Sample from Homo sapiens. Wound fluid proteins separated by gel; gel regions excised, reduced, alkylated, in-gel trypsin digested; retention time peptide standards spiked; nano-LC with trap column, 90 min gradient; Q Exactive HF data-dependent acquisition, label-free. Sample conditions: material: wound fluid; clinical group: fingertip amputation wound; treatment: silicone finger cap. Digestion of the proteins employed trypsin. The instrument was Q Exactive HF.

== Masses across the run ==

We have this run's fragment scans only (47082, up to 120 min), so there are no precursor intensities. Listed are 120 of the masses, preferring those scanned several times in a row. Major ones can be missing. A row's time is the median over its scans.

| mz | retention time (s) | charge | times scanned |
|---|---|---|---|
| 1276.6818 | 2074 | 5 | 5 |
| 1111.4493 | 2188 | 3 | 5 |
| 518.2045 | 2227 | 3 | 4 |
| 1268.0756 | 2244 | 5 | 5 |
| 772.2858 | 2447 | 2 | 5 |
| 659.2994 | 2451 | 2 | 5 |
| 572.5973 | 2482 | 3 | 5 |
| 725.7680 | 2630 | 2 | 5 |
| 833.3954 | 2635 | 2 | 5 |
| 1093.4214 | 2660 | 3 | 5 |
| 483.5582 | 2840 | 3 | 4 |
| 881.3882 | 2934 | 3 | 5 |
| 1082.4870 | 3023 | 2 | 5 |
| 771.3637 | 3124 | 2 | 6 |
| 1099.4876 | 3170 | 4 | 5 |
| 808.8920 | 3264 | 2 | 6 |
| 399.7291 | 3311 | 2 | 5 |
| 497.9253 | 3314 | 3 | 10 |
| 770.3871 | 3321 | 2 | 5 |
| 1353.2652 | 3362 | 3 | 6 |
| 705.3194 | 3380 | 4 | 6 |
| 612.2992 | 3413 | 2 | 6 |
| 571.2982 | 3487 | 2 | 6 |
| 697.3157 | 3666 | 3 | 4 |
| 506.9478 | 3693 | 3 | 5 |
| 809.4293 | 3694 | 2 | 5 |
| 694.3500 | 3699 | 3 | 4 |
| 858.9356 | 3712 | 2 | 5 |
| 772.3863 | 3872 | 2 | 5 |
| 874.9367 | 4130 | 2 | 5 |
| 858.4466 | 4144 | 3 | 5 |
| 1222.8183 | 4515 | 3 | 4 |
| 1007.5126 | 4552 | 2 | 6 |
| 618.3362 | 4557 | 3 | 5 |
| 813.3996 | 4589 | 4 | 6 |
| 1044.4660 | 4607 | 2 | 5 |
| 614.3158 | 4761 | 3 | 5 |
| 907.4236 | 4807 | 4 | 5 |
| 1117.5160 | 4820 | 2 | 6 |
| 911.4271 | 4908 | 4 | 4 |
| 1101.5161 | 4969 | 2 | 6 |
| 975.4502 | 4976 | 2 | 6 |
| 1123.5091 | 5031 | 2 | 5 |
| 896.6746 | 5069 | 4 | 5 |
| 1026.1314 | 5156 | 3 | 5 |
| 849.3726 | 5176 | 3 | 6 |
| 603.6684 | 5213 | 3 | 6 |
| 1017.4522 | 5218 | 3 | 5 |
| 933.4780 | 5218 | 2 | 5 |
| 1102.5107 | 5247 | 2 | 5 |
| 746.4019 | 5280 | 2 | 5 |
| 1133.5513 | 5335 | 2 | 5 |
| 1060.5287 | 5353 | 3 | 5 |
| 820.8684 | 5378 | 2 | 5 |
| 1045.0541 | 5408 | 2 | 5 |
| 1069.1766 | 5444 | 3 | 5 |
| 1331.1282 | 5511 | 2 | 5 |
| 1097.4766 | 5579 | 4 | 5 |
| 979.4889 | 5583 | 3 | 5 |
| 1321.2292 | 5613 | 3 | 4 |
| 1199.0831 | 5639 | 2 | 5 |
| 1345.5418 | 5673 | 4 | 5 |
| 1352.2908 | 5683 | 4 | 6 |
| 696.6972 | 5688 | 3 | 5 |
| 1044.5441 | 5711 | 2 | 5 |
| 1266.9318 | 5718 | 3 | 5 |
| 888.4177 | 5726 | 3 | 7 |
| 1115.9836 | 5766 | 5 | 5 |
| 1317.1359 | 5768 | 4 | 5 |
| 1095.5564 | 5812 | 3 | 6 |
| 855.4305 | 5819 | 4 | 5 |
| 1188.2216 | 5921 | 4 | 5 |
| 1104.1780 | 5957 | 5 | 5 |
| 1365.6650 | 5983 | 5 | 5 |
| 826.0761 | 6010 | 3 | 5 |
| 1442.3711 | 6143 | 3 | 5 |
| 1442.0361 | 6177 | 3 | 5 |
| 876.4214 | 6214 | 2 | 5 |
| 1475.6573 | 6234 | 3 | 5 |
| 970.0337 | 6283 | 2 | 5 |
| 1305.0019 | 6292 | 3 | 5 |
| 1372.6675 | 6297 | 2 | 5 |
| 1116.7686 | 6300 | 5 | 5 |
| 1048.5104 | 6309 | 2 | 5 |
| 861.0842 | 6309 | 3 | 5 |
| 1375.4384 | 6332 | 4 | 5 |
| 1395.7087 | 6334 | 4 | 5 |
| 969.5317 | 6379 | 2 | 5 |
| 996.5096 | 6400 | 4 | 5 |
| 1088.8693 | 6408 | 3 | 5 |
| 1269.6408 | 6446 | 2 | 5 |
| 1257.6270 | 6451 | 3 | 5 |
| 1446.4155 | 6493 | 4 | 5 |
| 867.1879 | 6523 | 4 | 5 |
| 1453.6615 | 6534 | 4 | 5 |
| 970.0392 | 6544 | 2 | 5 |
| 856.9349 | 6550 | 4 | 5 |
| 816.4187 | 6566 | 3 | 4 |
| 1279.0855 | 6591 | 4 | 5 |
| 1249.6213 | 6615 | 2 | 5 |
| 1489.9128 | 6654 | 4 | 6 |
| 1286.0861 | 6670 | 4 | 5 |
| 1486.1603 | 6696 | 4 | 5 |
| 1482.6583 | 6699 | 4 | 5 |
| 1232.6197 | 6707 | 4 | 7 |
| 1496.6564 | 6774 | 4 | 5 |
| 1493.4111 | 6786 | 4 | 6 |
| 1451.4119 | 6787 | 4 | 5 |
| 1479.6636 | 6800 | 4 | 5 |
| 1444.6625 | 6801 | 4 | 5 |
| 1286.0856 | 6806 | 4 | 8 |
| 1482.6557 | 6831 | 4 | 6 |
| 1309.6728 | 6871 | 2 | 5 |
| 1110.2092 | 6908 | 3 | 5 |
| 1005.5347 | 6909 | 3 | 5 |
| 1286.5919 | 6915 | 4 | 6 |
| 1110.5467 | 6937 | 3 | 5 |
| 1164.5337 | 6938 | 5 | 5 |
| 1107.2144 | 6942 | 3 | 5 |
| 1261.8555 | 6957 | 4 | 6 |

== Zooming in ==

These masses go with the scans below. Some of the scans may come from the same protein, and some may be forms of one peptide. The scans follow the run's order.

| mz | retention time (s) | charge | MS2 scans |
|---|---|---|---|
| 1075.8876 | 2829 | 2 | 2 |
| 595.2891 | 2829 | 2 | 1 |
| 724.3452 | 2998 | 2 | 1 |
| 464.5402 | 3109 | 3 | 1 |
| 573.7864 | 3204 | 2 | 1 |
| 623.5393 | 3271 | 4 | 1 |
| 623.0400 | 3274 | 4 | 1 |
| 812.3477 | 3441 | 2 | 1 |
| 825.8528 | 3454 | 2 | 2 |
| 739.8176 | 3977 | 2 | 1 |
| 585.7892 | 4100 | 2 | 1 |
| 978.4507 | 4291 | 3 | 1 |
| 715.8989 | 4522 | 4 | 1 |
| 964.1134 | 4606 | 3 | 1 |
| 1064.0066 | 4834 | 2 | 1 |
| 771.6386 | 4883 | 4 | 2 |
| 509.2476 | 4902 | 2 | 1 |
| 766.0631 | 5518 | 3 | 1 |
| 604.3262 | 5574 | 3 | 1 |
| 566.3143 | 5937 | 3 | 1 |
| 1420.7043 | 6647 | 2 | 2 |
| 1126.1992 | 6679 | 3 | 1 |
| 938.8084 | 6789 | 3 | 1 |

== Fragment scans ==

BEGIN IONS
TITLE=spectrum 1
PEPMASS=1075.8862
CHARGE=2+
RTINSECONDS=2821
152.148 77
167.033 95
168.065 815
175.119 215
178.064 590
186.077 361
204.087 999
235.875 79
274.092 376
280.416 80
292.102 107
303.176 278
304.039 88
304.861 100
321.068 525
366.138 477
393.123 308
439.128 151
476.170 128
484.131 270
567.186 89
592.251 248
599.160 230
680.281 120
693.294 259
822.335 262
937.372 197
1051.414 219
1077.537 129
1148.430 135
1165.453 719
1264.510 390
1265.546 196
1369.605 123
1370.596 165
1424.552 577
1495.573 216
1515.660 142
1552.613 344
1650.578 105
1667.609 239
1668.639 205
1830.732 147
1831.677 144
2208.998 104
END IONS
Fragment ions: {"175.119": "y1 +R", "303.176": "y2 +Q", "592.251": "y4 +C[Carbamidomethyl]E", "693.294": "y5 +T", "822.335": "y6 +E", "937.372": "y7 +D", "1051.414": "y8 +N", "1165.453": "y9 +N", "1264.510": "y10 +V", "1424.552": "y11 +C[Carbamidomethyl]", "1495.573": "y12 +A", "1552.613": "y13 +G", "1667.609": "y14 +D", "321.068": "b2 +C[Carbamidomethyl]C[Carbamidomethyl]", "484.131": "b3 +Y", "599.160": "b4 +D", "1148.430": "y9-17", "439.128": "C[Carbamidomethyl]YD internal"}
Rank 1: C[Carbamidomethyl]C[Carbamidomethyl]YDGAC[Carbamidomethyl]VNNDETC[Carbamidomethyl]EQR (0.99)

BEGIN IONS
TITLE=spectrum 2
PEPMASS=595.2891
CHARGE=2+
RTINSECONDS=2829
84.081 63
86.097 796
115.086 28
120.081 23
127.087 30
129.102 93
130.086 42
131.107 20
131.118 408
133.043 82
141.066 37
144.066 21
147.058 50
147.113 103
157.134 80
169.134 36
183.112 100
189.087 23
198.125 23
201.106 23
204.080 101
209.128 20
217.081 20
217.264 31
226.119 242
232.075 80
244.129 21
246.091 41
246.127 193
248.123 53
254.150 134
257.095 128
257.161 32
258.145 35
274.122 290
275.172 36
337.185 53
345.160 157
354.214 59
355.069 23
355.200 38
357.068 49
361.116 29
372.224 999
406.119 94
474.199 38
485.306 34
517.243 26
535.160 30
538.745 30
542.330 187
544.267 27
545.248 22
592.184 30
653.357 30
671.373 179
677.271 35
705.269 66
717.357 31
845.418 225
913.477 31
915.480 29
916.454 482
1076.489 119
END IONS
Fragment ions: nothing assigned
Rank 1: no confident match

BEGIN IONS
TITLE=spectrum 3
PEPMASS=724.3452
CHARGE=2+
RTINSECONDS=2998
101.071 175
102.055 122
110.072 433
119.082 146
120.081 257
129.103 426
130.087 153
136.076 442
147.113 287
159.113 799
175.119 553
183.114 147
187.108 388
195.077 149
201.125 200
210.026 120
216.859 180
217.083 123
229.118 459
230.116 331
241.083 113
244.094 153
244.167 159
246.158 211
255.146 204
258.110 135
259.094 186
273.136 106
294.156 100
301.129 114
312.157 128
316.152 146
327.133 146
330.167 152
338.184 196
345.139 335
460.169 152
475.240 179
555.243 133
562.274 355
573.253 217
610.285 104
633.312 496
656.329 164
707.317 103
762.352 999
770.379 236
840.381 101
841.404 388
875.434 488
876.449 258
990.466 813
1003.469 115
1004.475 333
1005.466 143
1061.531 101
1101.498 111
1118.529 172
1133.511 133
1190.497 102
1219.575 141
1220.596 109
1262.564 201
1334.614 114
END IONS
Fragment ions: {"175.119": "y1 +R", "338.184": "y2 +Y", "475.240": "y3 +H", "562.274": "y4 +S", "633.312": "y5 +A", "762.352": "y6 +E", "875.434": "y7 +I", "990.466": "y8 +D", "1118.529": "y9 +Q", "1219.575": "y10 +T", "610.285": "y10(2+)", "1334.614": "y11 +D", "229.118": "b2 +ID", "330.167": "b3 +T", "573.253": "b5 +QD", "1101.498": "y9-17", "312.157": "b3-18", "555.243": "b5-18", "201.125": "a2", "217.083": "DT internal", "230.116": "TQ internal", "244.094": "QD internal", "273.136": "HY-28 internal", "301.129": "HY internal", "327.133": "DTQ-18 internal", "345.139": "DTQ internal", "460.169": "DTQD internal", "101.071": "imm. Q", "102.055": "imm. E", "110.072": "imm. H", "136.076": "imm. Y"}
Rank 1: IDTQDIEASHYR (0.99)

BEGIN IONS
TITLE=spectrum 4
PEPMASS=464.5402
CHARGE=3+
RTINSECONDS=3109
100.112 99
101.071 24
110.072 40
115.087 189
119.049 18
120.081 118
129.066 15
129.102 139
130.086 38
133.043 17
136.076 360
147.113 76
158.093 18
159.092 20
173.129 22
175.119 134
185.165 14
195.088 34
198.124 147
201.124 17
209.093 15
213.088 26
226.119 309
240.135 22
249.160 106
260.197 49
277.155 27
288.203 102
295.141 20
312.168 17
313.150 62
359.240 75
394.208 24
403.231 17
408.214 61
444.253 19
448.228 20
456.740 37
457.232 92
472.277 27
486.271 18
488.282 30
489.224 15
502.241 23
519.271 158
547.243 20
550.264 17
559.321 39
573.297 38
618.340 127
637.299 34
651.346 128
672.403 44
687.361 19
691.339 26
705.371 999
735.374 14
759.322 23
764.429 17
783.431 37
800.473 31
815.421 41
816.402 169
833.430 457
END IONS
Fragment ions: {"175.119": "y1 +R", "288.203": "y2 +I", "403.231": "y3 +D", "550.264": "y4 +M[Oxidation]", "637.299": "y5 +S", "195.088": "b2 +GH", "158.093": "y1-17", "573.297": "y5-64", "110.072": "imm. H", "120.081": "imm. F", "136.076": "imm. Y"}
Rank 1: GHYSFYSM[Oxidation]DIR (0.99)

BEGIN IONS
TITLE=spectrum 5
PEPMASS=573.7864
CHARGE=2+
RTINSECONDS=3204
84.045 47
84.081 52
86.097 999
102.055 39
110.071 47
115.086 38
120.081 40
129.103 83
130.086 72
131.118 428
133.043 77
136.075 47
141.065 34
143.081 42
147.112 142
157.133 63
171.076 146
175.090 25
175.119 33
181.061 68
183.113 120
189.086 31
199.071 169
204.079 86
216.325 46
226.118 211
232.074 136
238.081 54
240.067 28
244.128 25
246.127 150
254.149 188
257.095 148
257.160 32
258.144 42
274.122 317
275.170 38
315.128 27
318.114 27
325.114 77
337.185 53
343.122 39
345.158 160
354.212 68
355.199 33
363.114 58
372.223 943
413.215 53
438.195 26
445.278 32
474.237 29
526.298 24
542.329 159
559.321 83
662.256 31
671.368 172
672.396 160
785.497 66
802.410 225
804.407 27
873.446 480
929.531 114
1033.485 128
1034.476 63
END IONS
Fragment ions: {"147.112": "y1 +K", "275.170": "y2 +Q", "372.223": "y3 +P", "542.329": "y5 +GL", "671.368": "y6 +E", "802.410": "y7 +M", "873.446": "y8 +A", "1033.485": "y9 +C[Carbamidomethyl]", "274.122": "b2 +IC[Carbamidomethyl]", "345.158": "b3 +A", "662.256": "b6 +MEG", "129.103": "y1-18", "130.086": "y1-17", "257.160": "y2-18", "258.144": "y2-17", "354.212": "y3-18", "355.199": "y3-17", "246.127": "a2", "204.079": "C[Carbamidomethyl]A-28 internal", "226.118": "PQ internal", "232.074": "C[Carbamidomethyl]A internal", "363.114": "C[Carbamidomethyl]AM internal", "84.045": "imm. E-18", "84.081": "imm. K-17", "86.097": "imm. L/I", "102.055": "imm. E", "133.043": "imm. C(cam)"}
Rank 1: IC[Carbamidomethyl]AMEGLPQK (0.99)

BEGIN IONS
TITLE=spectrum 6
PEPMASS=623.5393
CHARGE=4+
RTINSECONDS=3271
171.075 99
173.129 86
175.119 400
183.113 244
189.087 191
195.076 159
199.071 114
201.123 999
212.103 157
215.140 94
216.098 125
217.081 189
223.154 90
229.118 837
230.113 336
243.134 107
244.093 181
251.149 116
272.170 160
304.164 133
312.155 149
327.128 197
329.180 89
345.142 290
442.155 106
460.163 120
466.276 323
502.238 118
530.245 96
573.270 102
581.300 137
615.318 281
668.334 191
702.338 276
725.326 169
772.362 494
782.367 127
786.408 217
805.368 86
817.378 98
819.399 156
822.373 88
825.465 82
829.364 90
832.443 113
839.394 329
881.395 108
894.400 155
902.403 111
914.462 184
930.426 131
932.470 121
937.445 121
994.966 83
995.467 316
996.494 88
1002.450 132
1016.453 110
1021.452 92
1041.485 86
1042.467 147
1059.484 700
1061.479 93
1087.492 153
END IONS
Fragment ions: {"175.119": "y1 +R", "466.276": "y3 +YK", "581.300": "y4 +D", "668.334": "y5 +S", "782.367": "y6 +N", "839.394": "y7 +G", "1002.450": "y8 +Y", "1059.484": "y9 +G", "530.245": "y9(2+)", "229.118": "b2 +ID", "822.373": "y7-17", "1041.485": "y9-18", "1042.467": "y9-17", "312.155": "b3-18", "902.403": "b16-18(2+)", "201.123": "a2"}
Rank 1: IDTQ[Deamidated]DIEASHYRGYGNSDYKR via the M+2 peak (0.80) or IDTQDIEASHYRGYGNSDYKR via the M+3 peak (0.10)
A deamidated peptide is hard to tell from a heavier isotope of the unmodified one.

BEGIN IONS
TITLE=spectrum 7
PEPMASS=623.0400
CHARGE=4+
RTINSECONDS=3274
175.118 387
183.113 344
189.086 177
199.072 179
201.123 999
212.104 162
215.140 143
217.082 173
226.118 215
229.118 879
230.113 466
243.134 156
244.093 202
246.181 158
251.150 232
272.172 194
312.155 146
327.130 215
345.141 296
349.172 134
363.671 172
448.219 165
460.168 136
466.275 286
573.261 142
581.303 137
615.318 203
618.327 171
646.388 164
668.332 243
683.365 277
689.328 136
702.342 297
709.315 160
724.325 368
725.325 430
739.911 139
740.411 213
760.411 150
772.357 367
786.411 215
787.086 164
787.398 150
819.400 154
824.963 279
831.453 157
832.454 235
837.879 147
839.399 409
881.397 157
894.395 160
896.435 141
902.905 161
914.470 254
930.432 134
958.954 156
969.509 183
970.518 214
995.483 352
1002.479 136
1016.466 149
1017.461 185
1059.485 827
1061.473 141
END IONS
Compared with scan 3, the neutral mass is about 1041.46 Da heavier. Shared peaks include scan 3's b2, b5 and y1.
Fragment ions: {"175.118": "y1 +R", "466.275": "y3 +YK", "581.303": "y4 +D", "668.332": "y5 +S", "839.399": "y7 +GN", "1002.479": "y8 +Y", "1059.485": "y9 +G", "837.879": "y14(2+)", "958.954": "y16(2+) +IE", "1016.466": "y17(2+) +D", "229.118": "b2 +ID", "573.261": "b5 +TQD", "772.357": "b20(3+)", "312.155": "b3-18", "902.905": "b16-17(2+)", "201.123": "a2", "327.130": "DTQ-18 internal", "345.141": "DTQ internal", "460.168": "DTQD internal"}
Rank 1: IDTQDIEASHYR[Deamidated]GYGNSDYKR (0.90)

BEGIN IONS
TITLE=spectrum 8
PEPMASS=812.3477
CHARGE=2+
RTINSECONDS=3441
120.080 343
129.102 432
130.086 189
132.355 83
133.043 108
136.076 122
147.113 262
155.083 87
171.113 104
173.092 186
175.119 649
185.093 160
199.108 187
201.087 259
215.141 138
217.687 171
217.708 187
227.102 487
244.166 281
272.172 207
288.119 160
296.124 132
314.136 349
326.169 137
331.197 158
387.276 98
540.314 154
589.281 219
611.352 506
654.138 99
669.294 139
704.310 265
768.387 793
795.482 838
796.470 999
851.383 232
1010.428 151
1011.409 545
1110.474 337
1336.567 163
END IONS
Fragment ions: {"147.113": "y1 +K", "244.166": "y2 +P", "331.197": "y3 +S", "589.281": "y5 +EE", "704.310": "y6 +N[Deamidated]", "851.383": "y7 +F", "1011.409": "y8 +C[Carbamidomethyl]", "1110.474": "y9 +V", "1336.567": "y11 +PE", "201.087": "b2 +AE", "288.119": "b3 +S", "129.102": "y1-18", "130.086": "y1-17", "173.092": "a2", "296.124": "ESP-18 internal", "314.136": "ESP internal", "326.169": "PEV internal", "120.080": "imm. F", "133.043": "imm. C(cam)"}
Rank 1: AESPEVC[Carbamidomethyl]FN[Deamidated]EESPK (0.99)

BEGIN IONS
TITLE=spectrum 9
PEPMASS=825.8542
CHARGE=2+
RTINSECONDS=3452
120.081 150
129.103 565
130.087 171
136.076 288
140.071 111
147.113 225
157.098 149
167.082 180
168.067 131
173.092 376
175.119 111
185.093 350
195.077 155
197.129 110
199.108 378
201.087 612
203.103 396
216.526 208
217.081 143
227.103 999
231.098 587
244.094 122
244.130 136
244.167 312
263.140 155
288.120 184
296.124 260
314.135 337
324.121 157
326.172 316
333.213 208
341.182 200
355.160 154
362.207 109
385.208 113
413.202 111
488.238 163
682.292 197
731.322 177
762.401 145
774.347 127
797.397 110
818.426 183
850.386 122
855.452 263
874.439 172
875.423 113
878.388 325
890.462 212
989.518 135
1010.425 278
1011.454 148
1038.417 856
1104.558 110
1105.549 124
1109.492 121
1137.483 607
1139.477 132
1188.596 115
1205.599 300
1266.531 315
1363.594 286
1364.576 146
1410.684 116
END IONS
Relative to scan 8, this peptide measures about 27.01 Da heavier. Recurring here: scan 8's b2, b3, y1 and y2. Shifted by that mass: scan 8's y6 to 731.322, y7 to 878.388, y8 to 1038.417, y9 to 1137.483, y11 to 1363.594.
Fragment ions: {"147.113": "y1 +K", "244.167": "y2 +P", "488.238": "y4 +ES[Formyl]", "731.322": "y6 +NE", "878.388": "y7 +F", "1038.417": "y8 +C[Carbamidomethyl]", "1137.483": "y9 +V", "1266.531": "y10 +E", "1363.594": "y11 +P", "682.292": "y11(2+)", "201.087": "b2 +AE", "288.120": "b3 +S", "129.103": "y1-18", "130.087": "y1-17", "341.182": "y3-18", "173.092": "a2", "296.124": "ESP-18 internal", "314.135": "ESP internal", "326.172": "PEV internal", "413.202": "SPEV internal", "120.081": "imm. F"}
Rank 1: AESPEVC[Carbamidomethyl]FNEES[Formyl]PK (0.90)

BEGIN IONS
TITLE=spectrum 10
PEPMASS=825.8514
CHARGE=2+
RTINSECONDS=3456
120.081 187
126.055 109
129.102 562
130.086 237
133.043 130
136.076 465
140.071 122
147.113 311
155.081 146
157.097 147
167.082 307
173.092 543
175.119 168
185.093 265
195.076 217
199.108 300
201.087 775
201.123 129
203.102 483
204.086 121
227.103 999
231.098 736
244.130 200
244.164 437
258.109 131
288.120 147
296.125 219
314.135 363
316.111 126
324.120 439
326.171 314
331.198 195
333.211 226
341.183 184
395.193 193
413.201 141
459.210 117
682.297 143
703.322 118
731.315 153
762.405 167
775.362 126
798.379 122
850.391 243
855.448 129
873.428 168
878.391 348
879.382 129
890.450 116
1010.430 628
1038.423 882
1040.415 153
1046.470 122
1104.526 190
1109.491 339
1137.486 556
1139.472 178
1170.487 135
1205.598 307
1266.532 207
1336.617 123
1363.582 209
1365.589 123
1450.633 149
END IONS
Fragment ions: {"147.113": "y1 +K", "244.164": "y2 +P", "731.315": "y6", "878.391": "y7 +F", "1038.423": "y8 +C[Carbamidomethyl]", "1137.486": "y9 +V", "1266.532": "y10 +E", "1363.582": "y11 +P", "682.297": "y11(2+)", "1450.633": "y12 +S", "201.087": "b2 +AE", "288.120": "b3 +S", "129.102": "y1-18", "130.086": "y1-17", "341.183": "y3-18", "173.092": "a2", "296.125": "ESP-18 internal", "314.135": "ESP internal", "326.171": "PEV internal", "413.201": "SPEV internal", "120.081": "imm. F", "133.043": "imm. C(cam)"}
Rank 1: AESPEVC[Carbamidomethyl]FNEES[Formyl]PK (0.30)

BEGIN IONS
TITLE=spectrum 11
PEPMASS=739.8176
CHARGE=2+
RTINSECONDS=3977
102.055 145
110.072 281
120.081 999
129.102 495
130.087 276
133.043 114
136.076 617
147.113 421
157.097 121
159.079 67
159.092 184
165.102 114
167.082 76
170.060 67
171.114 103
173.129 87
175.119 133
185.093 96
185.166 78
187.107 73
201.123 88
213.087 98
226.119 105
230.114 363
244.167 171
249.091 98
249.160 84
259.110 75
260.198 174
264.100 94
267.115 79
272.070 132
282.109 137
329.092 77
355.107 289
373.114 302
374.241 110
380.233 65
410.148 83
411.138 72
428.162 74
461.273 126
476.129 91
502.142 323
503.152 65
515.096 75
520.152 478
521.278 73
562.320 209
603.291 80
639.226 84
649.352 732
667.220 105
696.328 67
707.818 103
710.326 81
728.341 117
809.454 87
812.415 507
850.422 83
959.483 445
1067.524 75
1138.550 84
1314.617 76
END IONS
Fragment ions: {"147.113": "y1 +K", "260.198": "y2 +I", "374.241": "y3 +N", "461.273": "y4 +S", "562.320": "y5 +T", "649.352": "y6 +S", "812.415": "y7 +Y", "959.483": "y8 +F", "272.070": "b2 +[Gln->pyro-Glu]-QC[Carbamidomethyl]", "373.114": "b3 +T", "520.152": "b4 +M[Oxidation]", "667.220": "b5 +F", "129.102": "y1-18", "130.087": "y1-17", "355.107": "b3-18", "502.142": "b4-18", "639.226": "a5", "707.818": "precursor-64(2+)", "249.091": "TM[Oxidation] internal", "120.081": "imm. F", "133.043": "imm. C(cam)", "136.076": "imm. Y"}
Rank 1: [Gln->pyro-Glu]-QC[Carbamidomethyl]TM[Oxidation]FYSTSNIK (0.99)

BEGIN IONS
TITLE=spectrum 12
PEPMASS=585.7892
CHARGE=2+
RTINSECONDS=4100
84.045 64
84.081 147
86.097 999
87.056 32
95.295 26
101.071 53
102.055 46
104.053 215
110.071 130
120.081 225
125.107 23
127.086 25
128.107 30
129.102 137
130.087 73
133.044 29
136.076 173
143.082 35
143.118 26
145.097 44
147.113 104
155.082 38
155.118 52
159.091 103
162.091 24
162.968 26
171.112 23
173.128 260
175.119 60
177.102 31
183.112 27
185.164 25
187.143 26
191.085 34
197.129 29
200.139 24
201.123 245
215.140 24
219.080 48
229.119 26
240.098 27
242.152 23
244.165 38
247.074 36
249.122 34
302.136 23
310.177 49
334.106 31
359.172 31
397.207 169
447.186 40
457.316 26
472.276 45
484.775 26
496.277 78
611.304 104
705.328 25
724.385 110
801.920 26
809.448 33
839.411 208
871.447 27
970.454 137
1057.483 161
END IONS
Fragment ions: {"147.113": "y1 +K", "310.177": "y2 +Y", "397.207": "y3 +S", "496.277": "y4 +V", "611.304": "y5 +D", "724.385": "y6 +I", "839.411": "y7 +D", "970.454": "y8 +M", "1057.483": "y9 +S", "201.123": "b2 +LS", "447.186": "b4 +MD", "129.102": "y1-18", "130.087": "y1-17", "183.112": "b2-18", "173.128": "a2", "191.085": "SM-28 internal", "219.080": "SM internal", "229.119": "DI internal", "247.074": "MD internal", "302.136": "DVS internal", "334.106": "SMD internal", "84.081": "imm. K-17", "86.097": "imm. L/I", "104.053": "imm. M", "136.076": "imm. Y"}
Rank 1: LSMDIDVSYK (0.99)

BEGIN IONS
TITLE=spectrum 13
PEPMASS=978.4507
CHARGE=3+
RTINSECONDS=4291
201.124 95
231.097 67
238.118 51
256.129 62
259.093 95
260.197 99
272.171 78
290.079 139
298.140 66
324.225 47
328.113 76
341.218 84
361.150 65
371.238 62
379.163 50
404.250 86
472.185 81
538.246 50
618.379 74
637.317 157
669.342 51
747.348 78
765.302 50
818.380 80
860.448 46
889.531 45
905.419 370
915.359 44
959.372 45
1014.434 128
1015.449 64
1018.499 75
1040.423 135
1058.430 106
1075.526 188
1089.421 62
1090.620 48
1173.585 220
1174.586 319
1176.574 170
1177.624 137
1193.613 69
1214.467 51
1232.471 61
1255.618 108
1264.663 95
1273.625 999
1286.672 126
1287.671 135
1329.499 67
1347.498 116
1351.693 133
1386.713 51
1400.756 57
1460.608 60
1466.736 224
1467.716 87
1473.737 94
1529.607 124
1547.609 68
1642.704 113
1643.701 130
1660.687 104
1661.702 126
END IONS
Fragment ions: nothing assigned
Rank 1: none found

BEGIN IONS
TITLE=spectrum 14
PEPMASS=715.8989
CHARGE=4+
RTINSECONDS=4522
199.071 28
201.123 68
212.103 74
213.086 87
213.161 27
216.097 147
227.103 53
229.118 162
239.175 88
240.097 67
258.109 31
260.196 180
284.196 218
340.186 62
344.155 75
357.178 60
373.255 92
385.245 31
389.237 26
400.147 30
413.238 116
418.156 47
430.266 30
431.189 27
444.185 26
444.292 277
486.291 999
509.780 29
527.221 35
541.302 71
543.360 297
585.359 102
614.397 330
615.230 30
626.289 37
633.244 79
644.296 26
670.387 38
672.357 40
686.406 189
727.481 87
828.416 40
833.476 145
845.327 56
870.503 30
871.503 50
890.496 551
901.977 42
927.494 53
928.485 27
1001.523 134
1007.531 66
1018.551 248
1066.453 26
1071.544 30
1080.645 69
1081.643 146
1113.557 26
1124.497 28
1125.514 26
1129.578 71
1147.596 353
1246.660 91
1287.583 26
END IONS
Fragment ions: {"260.196": "y2 +IK", "389.237": "y3 +E", "486.291": "y4 +P", "614.397": "y5 +K", "727.481": "y6 +L", "340.186": "PEI internal"}
Rank 1: GPPC[Carbamidomethyl]GPVNC[Carbamidomethyl]NEKIVVLLQRLKPEIK via the M+2 peak (0.35) or GPPC[Carbamidomethyl]GPVN[Deamidated]C[Carbamidomethyl]NEKIVVLLQRLKPEIK via the M+1 peak (0.10) or GPPC[Carbamidomethyl]GPVNC[Carbamidomethyl]N[Deamidated]EKIVVLLQRLKPEIK via the M+1 peak (0.10)
A deamidated peptide is hard to tell from a heavier isotope of the unmodified one.

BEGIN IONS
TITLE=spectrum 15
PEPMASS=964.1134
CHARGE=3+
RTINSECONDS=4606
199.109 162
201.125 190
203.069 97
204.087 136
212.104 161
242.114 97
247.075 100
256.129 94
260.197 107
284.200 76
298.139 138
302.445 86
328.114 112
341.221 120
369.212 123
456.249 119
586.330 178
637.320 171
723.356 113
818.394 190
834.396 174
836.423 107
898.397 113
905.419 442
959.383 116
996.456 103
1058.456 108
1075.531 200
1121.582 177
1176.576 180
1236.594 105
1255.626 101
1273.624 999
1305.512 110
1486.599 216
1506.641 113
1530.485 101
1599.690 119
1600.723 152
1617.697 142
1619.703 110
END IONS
Fragment ions: {"260.197": "y2 +LK", "818.394": "y7", "905.419": "y8 +S", "1075.531": "y10 +GI", "1176.576": "y11 +T", "1273.624": "y12 +P", "637.320": "y12(2+)", "959.383": "b10", "1058.456": "b11 +V", "1617.697": "b16", "1255.626": "y12-18", "328.114": "b3-18", "1486.599": "b15-18", "1599.690": "b16-18", "199.109": "PT internal", "201.125": "IS internal", "247.075": "MD internal", "256.129": "PTG internal", "369.212": "LPTG internal", "456.249": "PTGIS internal"}
Rank 1: EESSSGSSHAVMDISLPTGISANEEDLK (0.90)

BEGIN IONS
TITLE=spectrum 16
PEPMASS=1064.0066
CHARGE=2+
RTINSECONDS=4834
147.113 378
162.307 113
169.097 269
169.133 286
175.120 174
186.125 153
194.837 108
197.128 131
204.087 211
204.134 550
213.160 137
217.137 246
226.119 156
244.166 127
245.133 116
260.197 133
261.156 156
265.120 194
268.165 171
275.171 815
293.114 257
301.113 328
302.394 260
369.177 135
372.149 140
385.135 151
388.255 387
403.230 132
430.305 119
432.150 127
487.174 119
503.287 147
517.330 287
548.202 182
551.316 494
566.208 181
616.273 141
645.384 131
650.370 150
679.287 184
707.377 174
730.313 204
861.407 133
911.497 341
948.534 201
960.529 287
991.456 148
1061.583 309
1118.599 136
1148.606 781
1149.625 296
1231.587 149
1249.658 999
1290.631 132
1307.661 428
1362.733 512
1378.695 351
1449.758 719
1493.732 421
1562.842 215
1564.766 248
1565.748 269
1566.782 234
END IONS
Fragment ions: {"147.113": "y1 +K", "260.197": "y2 +I", "388.255": "y3 +Q", "960.529": "y9", "1061.583": "y10 +T", "1148.606": "y11 +S"}
Rank 1: DC[Carbamidomethyl]RMPM[Oxidation]GLSTGIISDSQIK via the M+2 peak (0.25) or DC[Carbamidomethyl]RM[Oxidation]PMGLSTGIISDSQIK via the M+2 peak (0.20)
Too few site-determining ions to place the modification firmly.

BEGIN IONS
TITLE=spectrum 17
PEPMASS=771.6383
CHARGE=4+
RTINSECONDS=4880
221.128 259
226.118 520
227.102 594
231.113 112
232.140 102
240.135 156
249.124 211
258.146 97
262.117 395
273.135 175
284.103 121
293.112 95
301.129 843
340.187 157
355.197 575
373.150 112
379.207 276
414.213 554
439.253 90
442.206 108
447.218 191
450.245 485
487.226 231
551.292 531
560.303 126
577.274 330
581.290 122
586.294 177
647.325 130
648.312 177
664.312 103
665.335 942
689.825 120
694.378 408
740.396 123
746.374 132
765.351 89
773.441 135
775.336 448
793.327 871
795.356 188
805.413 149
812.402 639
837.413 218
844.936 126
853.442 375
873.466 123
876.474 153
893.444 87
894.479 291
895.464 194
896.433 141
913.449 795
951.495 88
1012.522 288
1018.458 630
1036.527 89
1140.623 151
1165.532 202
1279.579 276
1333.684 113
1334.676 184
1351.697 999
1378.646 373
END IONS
Fragment ions: {"232.140": "y2 +GR", "379.207": "y3 +F", "450.245": "y4 +A", "551.292": "y5 +T", "665.335": "y6 +N", "812.402": "y7 +F", "913.449": "y8 +T", "1012.522": "y9 +V", "1351.697": "y12 +PEL", "740.396": "y13(2+) +K", "853.442": "y15(2+) +PE", "301.129": "b2 +YH", "414.213": "b3 +L", "577.274": "b4 +Y", "664.312": "b5 +S", "1018.458": "b8 +EPQ", "1165.532": "b9 +F", "1279.579": "b10 +N", "1378.646": "b11 +V", "689.825": "b11(2+)", "647.325": "y6-18", "648.312": "y6-17", "896.433": "y8-17", "1333.684": "y12-18", "1334.676": "y12-17", "844.936": "y15-17(2+)", "894.479": "y16-17(2+)", "951.495": "y17-17(2+)", "775.336": "b6-18", "273.135": "a2", "221.128": "TF-28 internal", "226.118": "PQ internal", "227.102": "EP internal", "231.113": "TF-18 internal", "240.135": "EK-18 internal", "249.124": "TF internal", "258.146": "EK internal", "262.117": "FN internal", "340.187": "PEL internal", "355.197": "PEK internal", "439.253": "PELV internal", "487.226": "PQFN internal", "581.290": "PEKPE internal", "586.294": "PQFNV internal", "694.378": "PEKPEL internal"}
Rank 1: YHLYSEPQFNVPEKPELVTFNTAFGR (0.99)

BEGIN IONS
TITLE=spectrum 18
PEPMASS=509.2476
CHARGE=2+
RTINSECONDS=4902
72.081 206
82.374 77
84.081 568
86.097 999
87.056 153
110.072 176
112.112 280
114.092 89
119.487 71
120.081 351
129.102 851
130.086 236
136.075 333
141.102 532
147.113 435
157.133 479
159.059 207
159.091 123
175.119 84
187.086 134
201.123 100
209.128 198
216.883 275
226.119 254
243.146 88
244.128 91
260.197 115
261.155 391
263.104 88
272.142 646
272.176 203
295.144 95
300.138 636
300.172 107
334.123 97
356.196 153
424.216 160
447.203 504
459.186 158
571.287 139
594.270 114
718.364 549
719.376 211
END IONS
Fragment ions: {"147.113": "y1 +K", "261.155": "y2 +N", "424.216": "y3 +Y", "571.287": "y4 +F", "718.364": "y5 +F", "300.138": "b2 +[Delta:H(2)C(2)]-LC[Carbamidomethyl]", "447.203": "b3 +F", "594.270": "b4 +F", "129.102": "y1-18", "130.086": "y1-17", "243.146": "y2-18", "244.128": "y2-17", "112.112": "a1", "272.142": "a2", "295.144": "FF internal", "84.081": "imm. K-17", "86.097": "imm. L/I", "87.056": "imm. N", "120.081": "imm. F", "136.075": "imm. Y"}
Rank 1: [Delta:H(2)C(2)]-LC[Carbamidomethyl]FFYNK (0.90)

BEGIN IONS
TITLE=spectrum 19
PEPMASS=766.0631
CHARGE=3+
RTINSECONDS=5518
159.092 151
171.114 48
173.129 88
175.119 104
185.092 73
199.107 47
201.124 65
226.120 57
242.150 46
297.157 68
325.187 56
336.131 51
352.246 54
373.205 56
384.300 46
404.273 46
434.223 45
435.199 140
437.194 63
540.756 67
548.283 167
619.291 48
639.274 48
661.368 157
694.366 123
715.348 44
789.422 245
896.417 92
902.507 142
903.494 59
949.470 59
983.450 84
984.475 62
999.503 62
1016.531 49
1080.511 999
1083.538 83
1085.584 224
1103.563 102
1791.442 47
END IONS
Fragment ions: {"175.119": "y1 +R", "434.223": "y3 +C[Carbamidomethyl]V", "694.366": "y5 +FL", "896.417": "y7 +SD", "983.450": "y8 +S", "1080.511": "y9 +P", "540.756": "y9(2+)", "336.131": "b3 +[Delta:H(2)C(2)]-DGH", "435.199": "b4 +V", "548.283": "b5 +I", "661.368": "b6 +L", "789.422": "b7 +Q", "902.507": "b8 +L", "1103.563": "b10 +NS", "1085.584": "b10-18", "173.129": "SI-28 internal", "185.092": "PS internal", "201.124": "SI internal", "242.150": "LQ internal"}
Rank 1: [Delta:H(2)C(2)]-DGHVILQLNSIPSSDFLC[Carbamidomethyl]VR (0.85)

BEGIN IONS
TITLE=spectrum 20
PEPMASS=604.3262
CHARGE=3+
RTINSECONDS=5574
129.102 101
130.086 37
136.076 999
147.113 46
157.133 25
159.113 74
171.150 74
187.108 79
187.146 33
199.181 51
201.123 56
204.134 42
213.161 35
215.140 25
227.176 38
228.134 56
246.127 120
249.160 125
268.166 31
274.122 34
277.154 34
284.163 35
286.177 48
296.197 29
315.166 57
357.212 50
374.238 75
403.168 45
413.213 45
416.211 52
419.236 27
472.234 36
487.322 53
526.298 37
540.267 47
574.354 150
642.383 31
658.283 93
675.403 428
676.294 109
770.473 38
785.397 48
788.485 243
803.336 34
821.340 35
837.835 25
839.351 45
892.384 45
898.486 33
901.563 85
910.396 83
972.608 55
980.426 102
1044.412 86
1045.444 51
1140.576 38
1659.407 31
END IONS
Fragment ions: {"147.113": "y1 +K", "374.238": "y3 +NL", "487.322": "y4 +L", "574.354": "y5 +S", "675.403": "y6 +T", "788.485": "y7 +L", "901.563": "y8 +L", "972.608": "y9 +A", "274.122": "b2 +[Carbamyl]-MV", "403.168": "b3 +E", "676.294": "b6 +TTA", "839.351": "b7 +Y", "910.396": "b8 +A", "129.102": "y1-18", "130.086": "y1-17", "357.212": "y3-17", "770.473": "y7-18", "658.283": "b6-18", "821.340": "b7-18", "892.384": "b8-18", "246.127": "a2", "187.146": "LT-28 internal", "199.181": "LL-28 internal", "201.123": "SL internal", "215.140": "LT internal", "227.176": "LL internal", "228.134": "LN internal", "315.166": "SLN internal", "416.211": "TSLN internal", "136.076": "imm. Y"}
Rank 1: [Carbamyl]-MVETTAYALLTSLNLK (0.80)

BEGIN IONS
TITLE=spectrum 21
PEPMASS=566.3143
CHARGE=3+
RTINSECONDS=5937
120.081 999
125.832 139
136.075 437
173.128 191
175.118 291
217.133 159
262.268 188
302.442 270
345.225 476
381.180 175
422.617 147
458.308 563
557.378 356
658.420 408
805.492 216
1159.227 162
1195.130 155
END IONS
Fragment ions: {"175.118": "y1 +R", "345.225": "y3 +GI", "458.308": "y4 +I", "557.378": "y5 +V", "658.420": "y6 +T", "805.492": "y7 +F", "120.081": "imm. F", "136.075": "imm. Y"}
Rank 1: ENSLYLTAFTVIGIR (0.90)

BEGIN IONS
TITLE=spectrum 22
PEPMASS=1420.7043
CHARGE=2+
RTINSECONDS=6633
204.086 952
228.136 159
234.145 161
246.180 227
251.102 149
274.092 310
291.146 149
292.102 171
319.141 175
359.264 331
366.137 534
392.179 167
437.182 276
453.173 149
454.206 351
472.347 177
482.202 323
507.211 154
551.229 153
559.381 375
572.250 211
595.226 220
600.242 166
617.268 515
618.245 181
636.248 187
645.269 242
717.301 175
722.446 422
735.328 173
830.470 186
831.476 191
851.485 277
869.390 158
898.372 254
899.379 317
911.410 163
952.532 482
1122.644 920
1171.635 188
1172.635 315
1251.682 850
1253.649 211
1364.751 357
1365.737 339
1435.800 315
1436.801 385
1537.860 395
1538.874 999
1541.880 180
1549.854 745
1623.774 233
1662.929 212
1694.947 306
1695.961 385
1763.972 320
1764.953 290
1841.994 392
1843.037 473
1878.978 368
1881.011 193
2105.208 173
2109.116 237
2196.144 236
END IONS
Fragment ions: {"246.180": "y2 +VK", "359.264": "y3 +L", "472.347": "y4 +L", "559.381": "y5 +S", "722.446": "y6 +Y", "851.485": "y7 +E", "952.532": "y8 +T", "1122.644": "y10 +GL", "1251.682": "y11 +E", "1364.751": "y12 +I", "1435.800": "y13 +A", "1549.854": "y14 +N", "1662.929": "y15 +I", "1763.972": "y16 +T", "482.202": "b5", "645.269": "b6 +Y", "454.206": "a5", "617.268": "a6", "319.141": "GGGF internal", "1436.801": "y13 iso1"}
Rank 1: YGGGFYSTQDTINAIEGLTEYSLLVK via the M+1 peak (0.75) or YGGGFYSTQ[Deamidated]DTINAIEGLTEYSLLVK (0.15)
A deamidated peptide is hard to tell from a heavier isotope of the unmodified one.

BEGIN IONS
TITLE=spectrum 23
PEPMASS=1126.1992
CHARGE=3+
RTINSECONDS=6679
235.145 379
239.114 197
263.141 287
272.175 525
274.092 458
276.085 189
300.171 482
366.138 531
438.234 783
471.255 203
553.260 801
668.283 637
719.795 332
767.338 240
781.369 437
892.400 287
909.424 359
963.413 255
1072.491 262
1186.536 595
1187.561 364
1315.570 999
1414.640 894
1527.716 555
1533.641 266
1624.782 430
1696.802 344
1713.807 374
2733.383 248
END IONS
Fragment ions: {"438.234": "y4", "553.260": "y5 +N[Deamidated]", "668.283": "y6 +D", "781.369": "y7 +L", "909.424": "y8 +Q", "1072.491": "y9 +Y", "1186.536": "y10 +N", "1315.570": "y11 +E", "1414.640": "y12 +V", "1527.716": "y13 +L", "1713.807": "y14 +W", "263.141": "b2 +YV", "963.413": "b8", "892.400": "y8-17", "1696.802": "y14-17", "1533.641": "b13-17", "235.145": "a2", "272.175": "LW-28 internal", "300.171": "LW internal"}
Rank 1: YVEQNQNSIC[Carbamidomethyl]NSLLWLVENYQLDN[Deamidated]GSFK (0.90)

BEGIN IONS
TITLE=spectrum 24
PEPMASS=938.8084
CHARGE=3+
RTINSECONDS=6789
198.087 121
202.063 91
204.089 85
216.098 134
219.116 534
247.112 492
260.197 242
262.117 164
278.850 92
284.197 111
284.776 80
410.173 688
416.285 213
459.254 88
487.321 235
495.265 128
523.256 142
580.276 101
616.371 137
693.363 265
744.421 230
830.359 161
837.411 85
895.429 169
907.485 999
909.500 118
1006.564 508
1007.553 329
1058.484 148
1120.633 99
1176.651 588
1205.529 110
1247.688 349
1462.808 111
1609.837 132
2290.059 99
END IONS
Fragment ions: {"260.197": "y2 +LK", "416.285": "y4 +GV", "487.321": "y5 +A", "616.371": "y6 +E", "744.421": "y7 +Q", "907.485": "y8 +Y", "1006.564": "y9 +V", "1176.651": "y11 +GL", "1247.688": "y12 +A", "1462.808": "y14 +NT", "1609.837": "y15 +F", "247.112": "b2 +M[Oxidation]V", "410.173": "b3 +Y", "523.256": "b4 +L", "580.276": "b5 +G", "693.363": "b6 +L", "895.429": "b8 +SD", "1058.484": "b9 +Y", "495.265": "y9-17(2+)", "219.116": "a2", "198.087": "NT-18 internal", "216.098": "NT internal", "262.117": "FN internal", "284.197": "LGL internal"}
Rank 1: M[Oxidation]VYLGLSDYFFNTAGLVYQEAGVLK (0.99)

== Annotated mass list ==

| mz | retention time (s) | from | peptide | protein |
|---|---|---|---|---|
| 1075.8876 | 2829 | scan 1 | C[Carbamidomethyl]C[Carbamidomethyl]YDGAC[Carbamidomethyl]VNNDETC[Carbamidomethyl]EQR | C5 |
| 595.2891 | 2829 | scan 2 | unknown | - |
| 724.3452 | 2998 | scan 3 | IDTQDIEASHYR | C5 |
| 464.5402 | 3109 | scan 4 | GHYSFYSM[Oxidation]DIR | BPI |
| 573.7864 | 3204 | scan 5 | IC[Carbamidomethyl]AMEGLPQK | AFM |
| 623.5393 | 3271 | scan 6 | IDTQ[Deamidated]DIEASHYRGYGNSDYKR via the M+2 peak (uncertain) | C5 |
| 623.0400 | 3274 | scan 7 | IDTQDIEASHYR[Deamidated]GYGNSDYKR | C5 |
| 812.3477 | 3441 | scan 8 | AESPEVC[Carbamidomethyl]FN[Deamidated]EESPK | AFM |
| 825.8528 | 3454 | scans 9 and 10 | AESPEVC[Carbamidomethyl]FNEES[Formyl]PK | AFM |
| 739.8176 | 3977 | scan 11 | [Gln->pyro-Glu]-QC[Carbamidomethyl]TM[Oxidation]FYSTSNIK | C5 |
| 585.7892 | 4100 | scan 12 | LSMDIDVSYK | C5 |
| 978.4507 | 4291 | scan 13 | unknown | - |
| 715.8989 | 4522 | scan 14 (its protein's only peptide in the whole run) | GPPC[Carbamidomethyl]GPVNC[Carbamidomethyl]NEKIVVLLQRLKPEIK via the M+2 peak (only a guess) | PSME1, if the peptide is right (rests on one peptide) |
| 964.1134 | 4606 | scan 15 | EESSSGSSHAVMDISLPTGISANEEDLK | C5 |
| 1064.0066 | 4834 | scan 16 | DC[Carbamidomethyl]RMPM[Oxidation]GLSTGIISDSQIK via the M+2 peak (only a guess) | F5, if the peptide is right |
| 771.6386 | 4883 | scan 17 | YHLYSEPQFNVPEKPELVTFNTAFGR | VNN2 |
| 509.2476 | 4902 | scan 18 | [Delta:H(2)C(2)]-LC[Carbamidomethyl]FFYNK | AFM |
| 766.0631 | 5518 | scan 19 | [Delta:H(2)C(2)]-DGHVILQLNSIPSSDFLC[Carbamidomethyl]VR | C5 |
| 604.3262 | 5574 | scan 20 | [Carbamyl]-MVETTAYALLTSLNLK (uncertain) | C5, if the peptide is right |
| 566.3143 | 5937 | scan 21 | ENSLYLTAFTVIGIR | C5 |
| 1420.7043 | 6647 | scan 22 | YGGGFYSTQDTINAIEGLTEYSLLVK via the M+1 peak (uncertain) | C5 |
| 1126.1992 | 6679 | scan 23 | YVEQNQNSIC[Carbamidomethyl]NSLLWLVENYQLDN[Deamidated]GSFK | C5 |
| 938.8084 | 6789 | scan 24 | M[Oxidation]VYLGLSDYFFNTAGLVYQEAGVLK | BPI |

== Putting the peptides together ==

- Scans 1, 3, 6, 7, 11, 12, 15, 19, 21, 22 and 23: 10 peptides of Complement C5 (C5, P01031). These scans cover residues 698-714, 1092-1119, 1139-1153, 1280-1305, 1309-1318, 1381-1401, 1413-1440, 1457-1476 and 1504-1515 of its 1676 residues. Scan 20 may belong here too.
- Scans 4 and 24: 2 peptides of Bactericidal permeability-increasing protein (BPI, P17213). These scans cover residues 80-90 and 284-308 of its 487 residues.
- Scans 5, 8, 9 and 18: 3 peptides of Afamin (AFM, P43652). These scans cover residues 98-107, 123-129 and 583-596 of its 599 residues. Scan 10 may belong here too.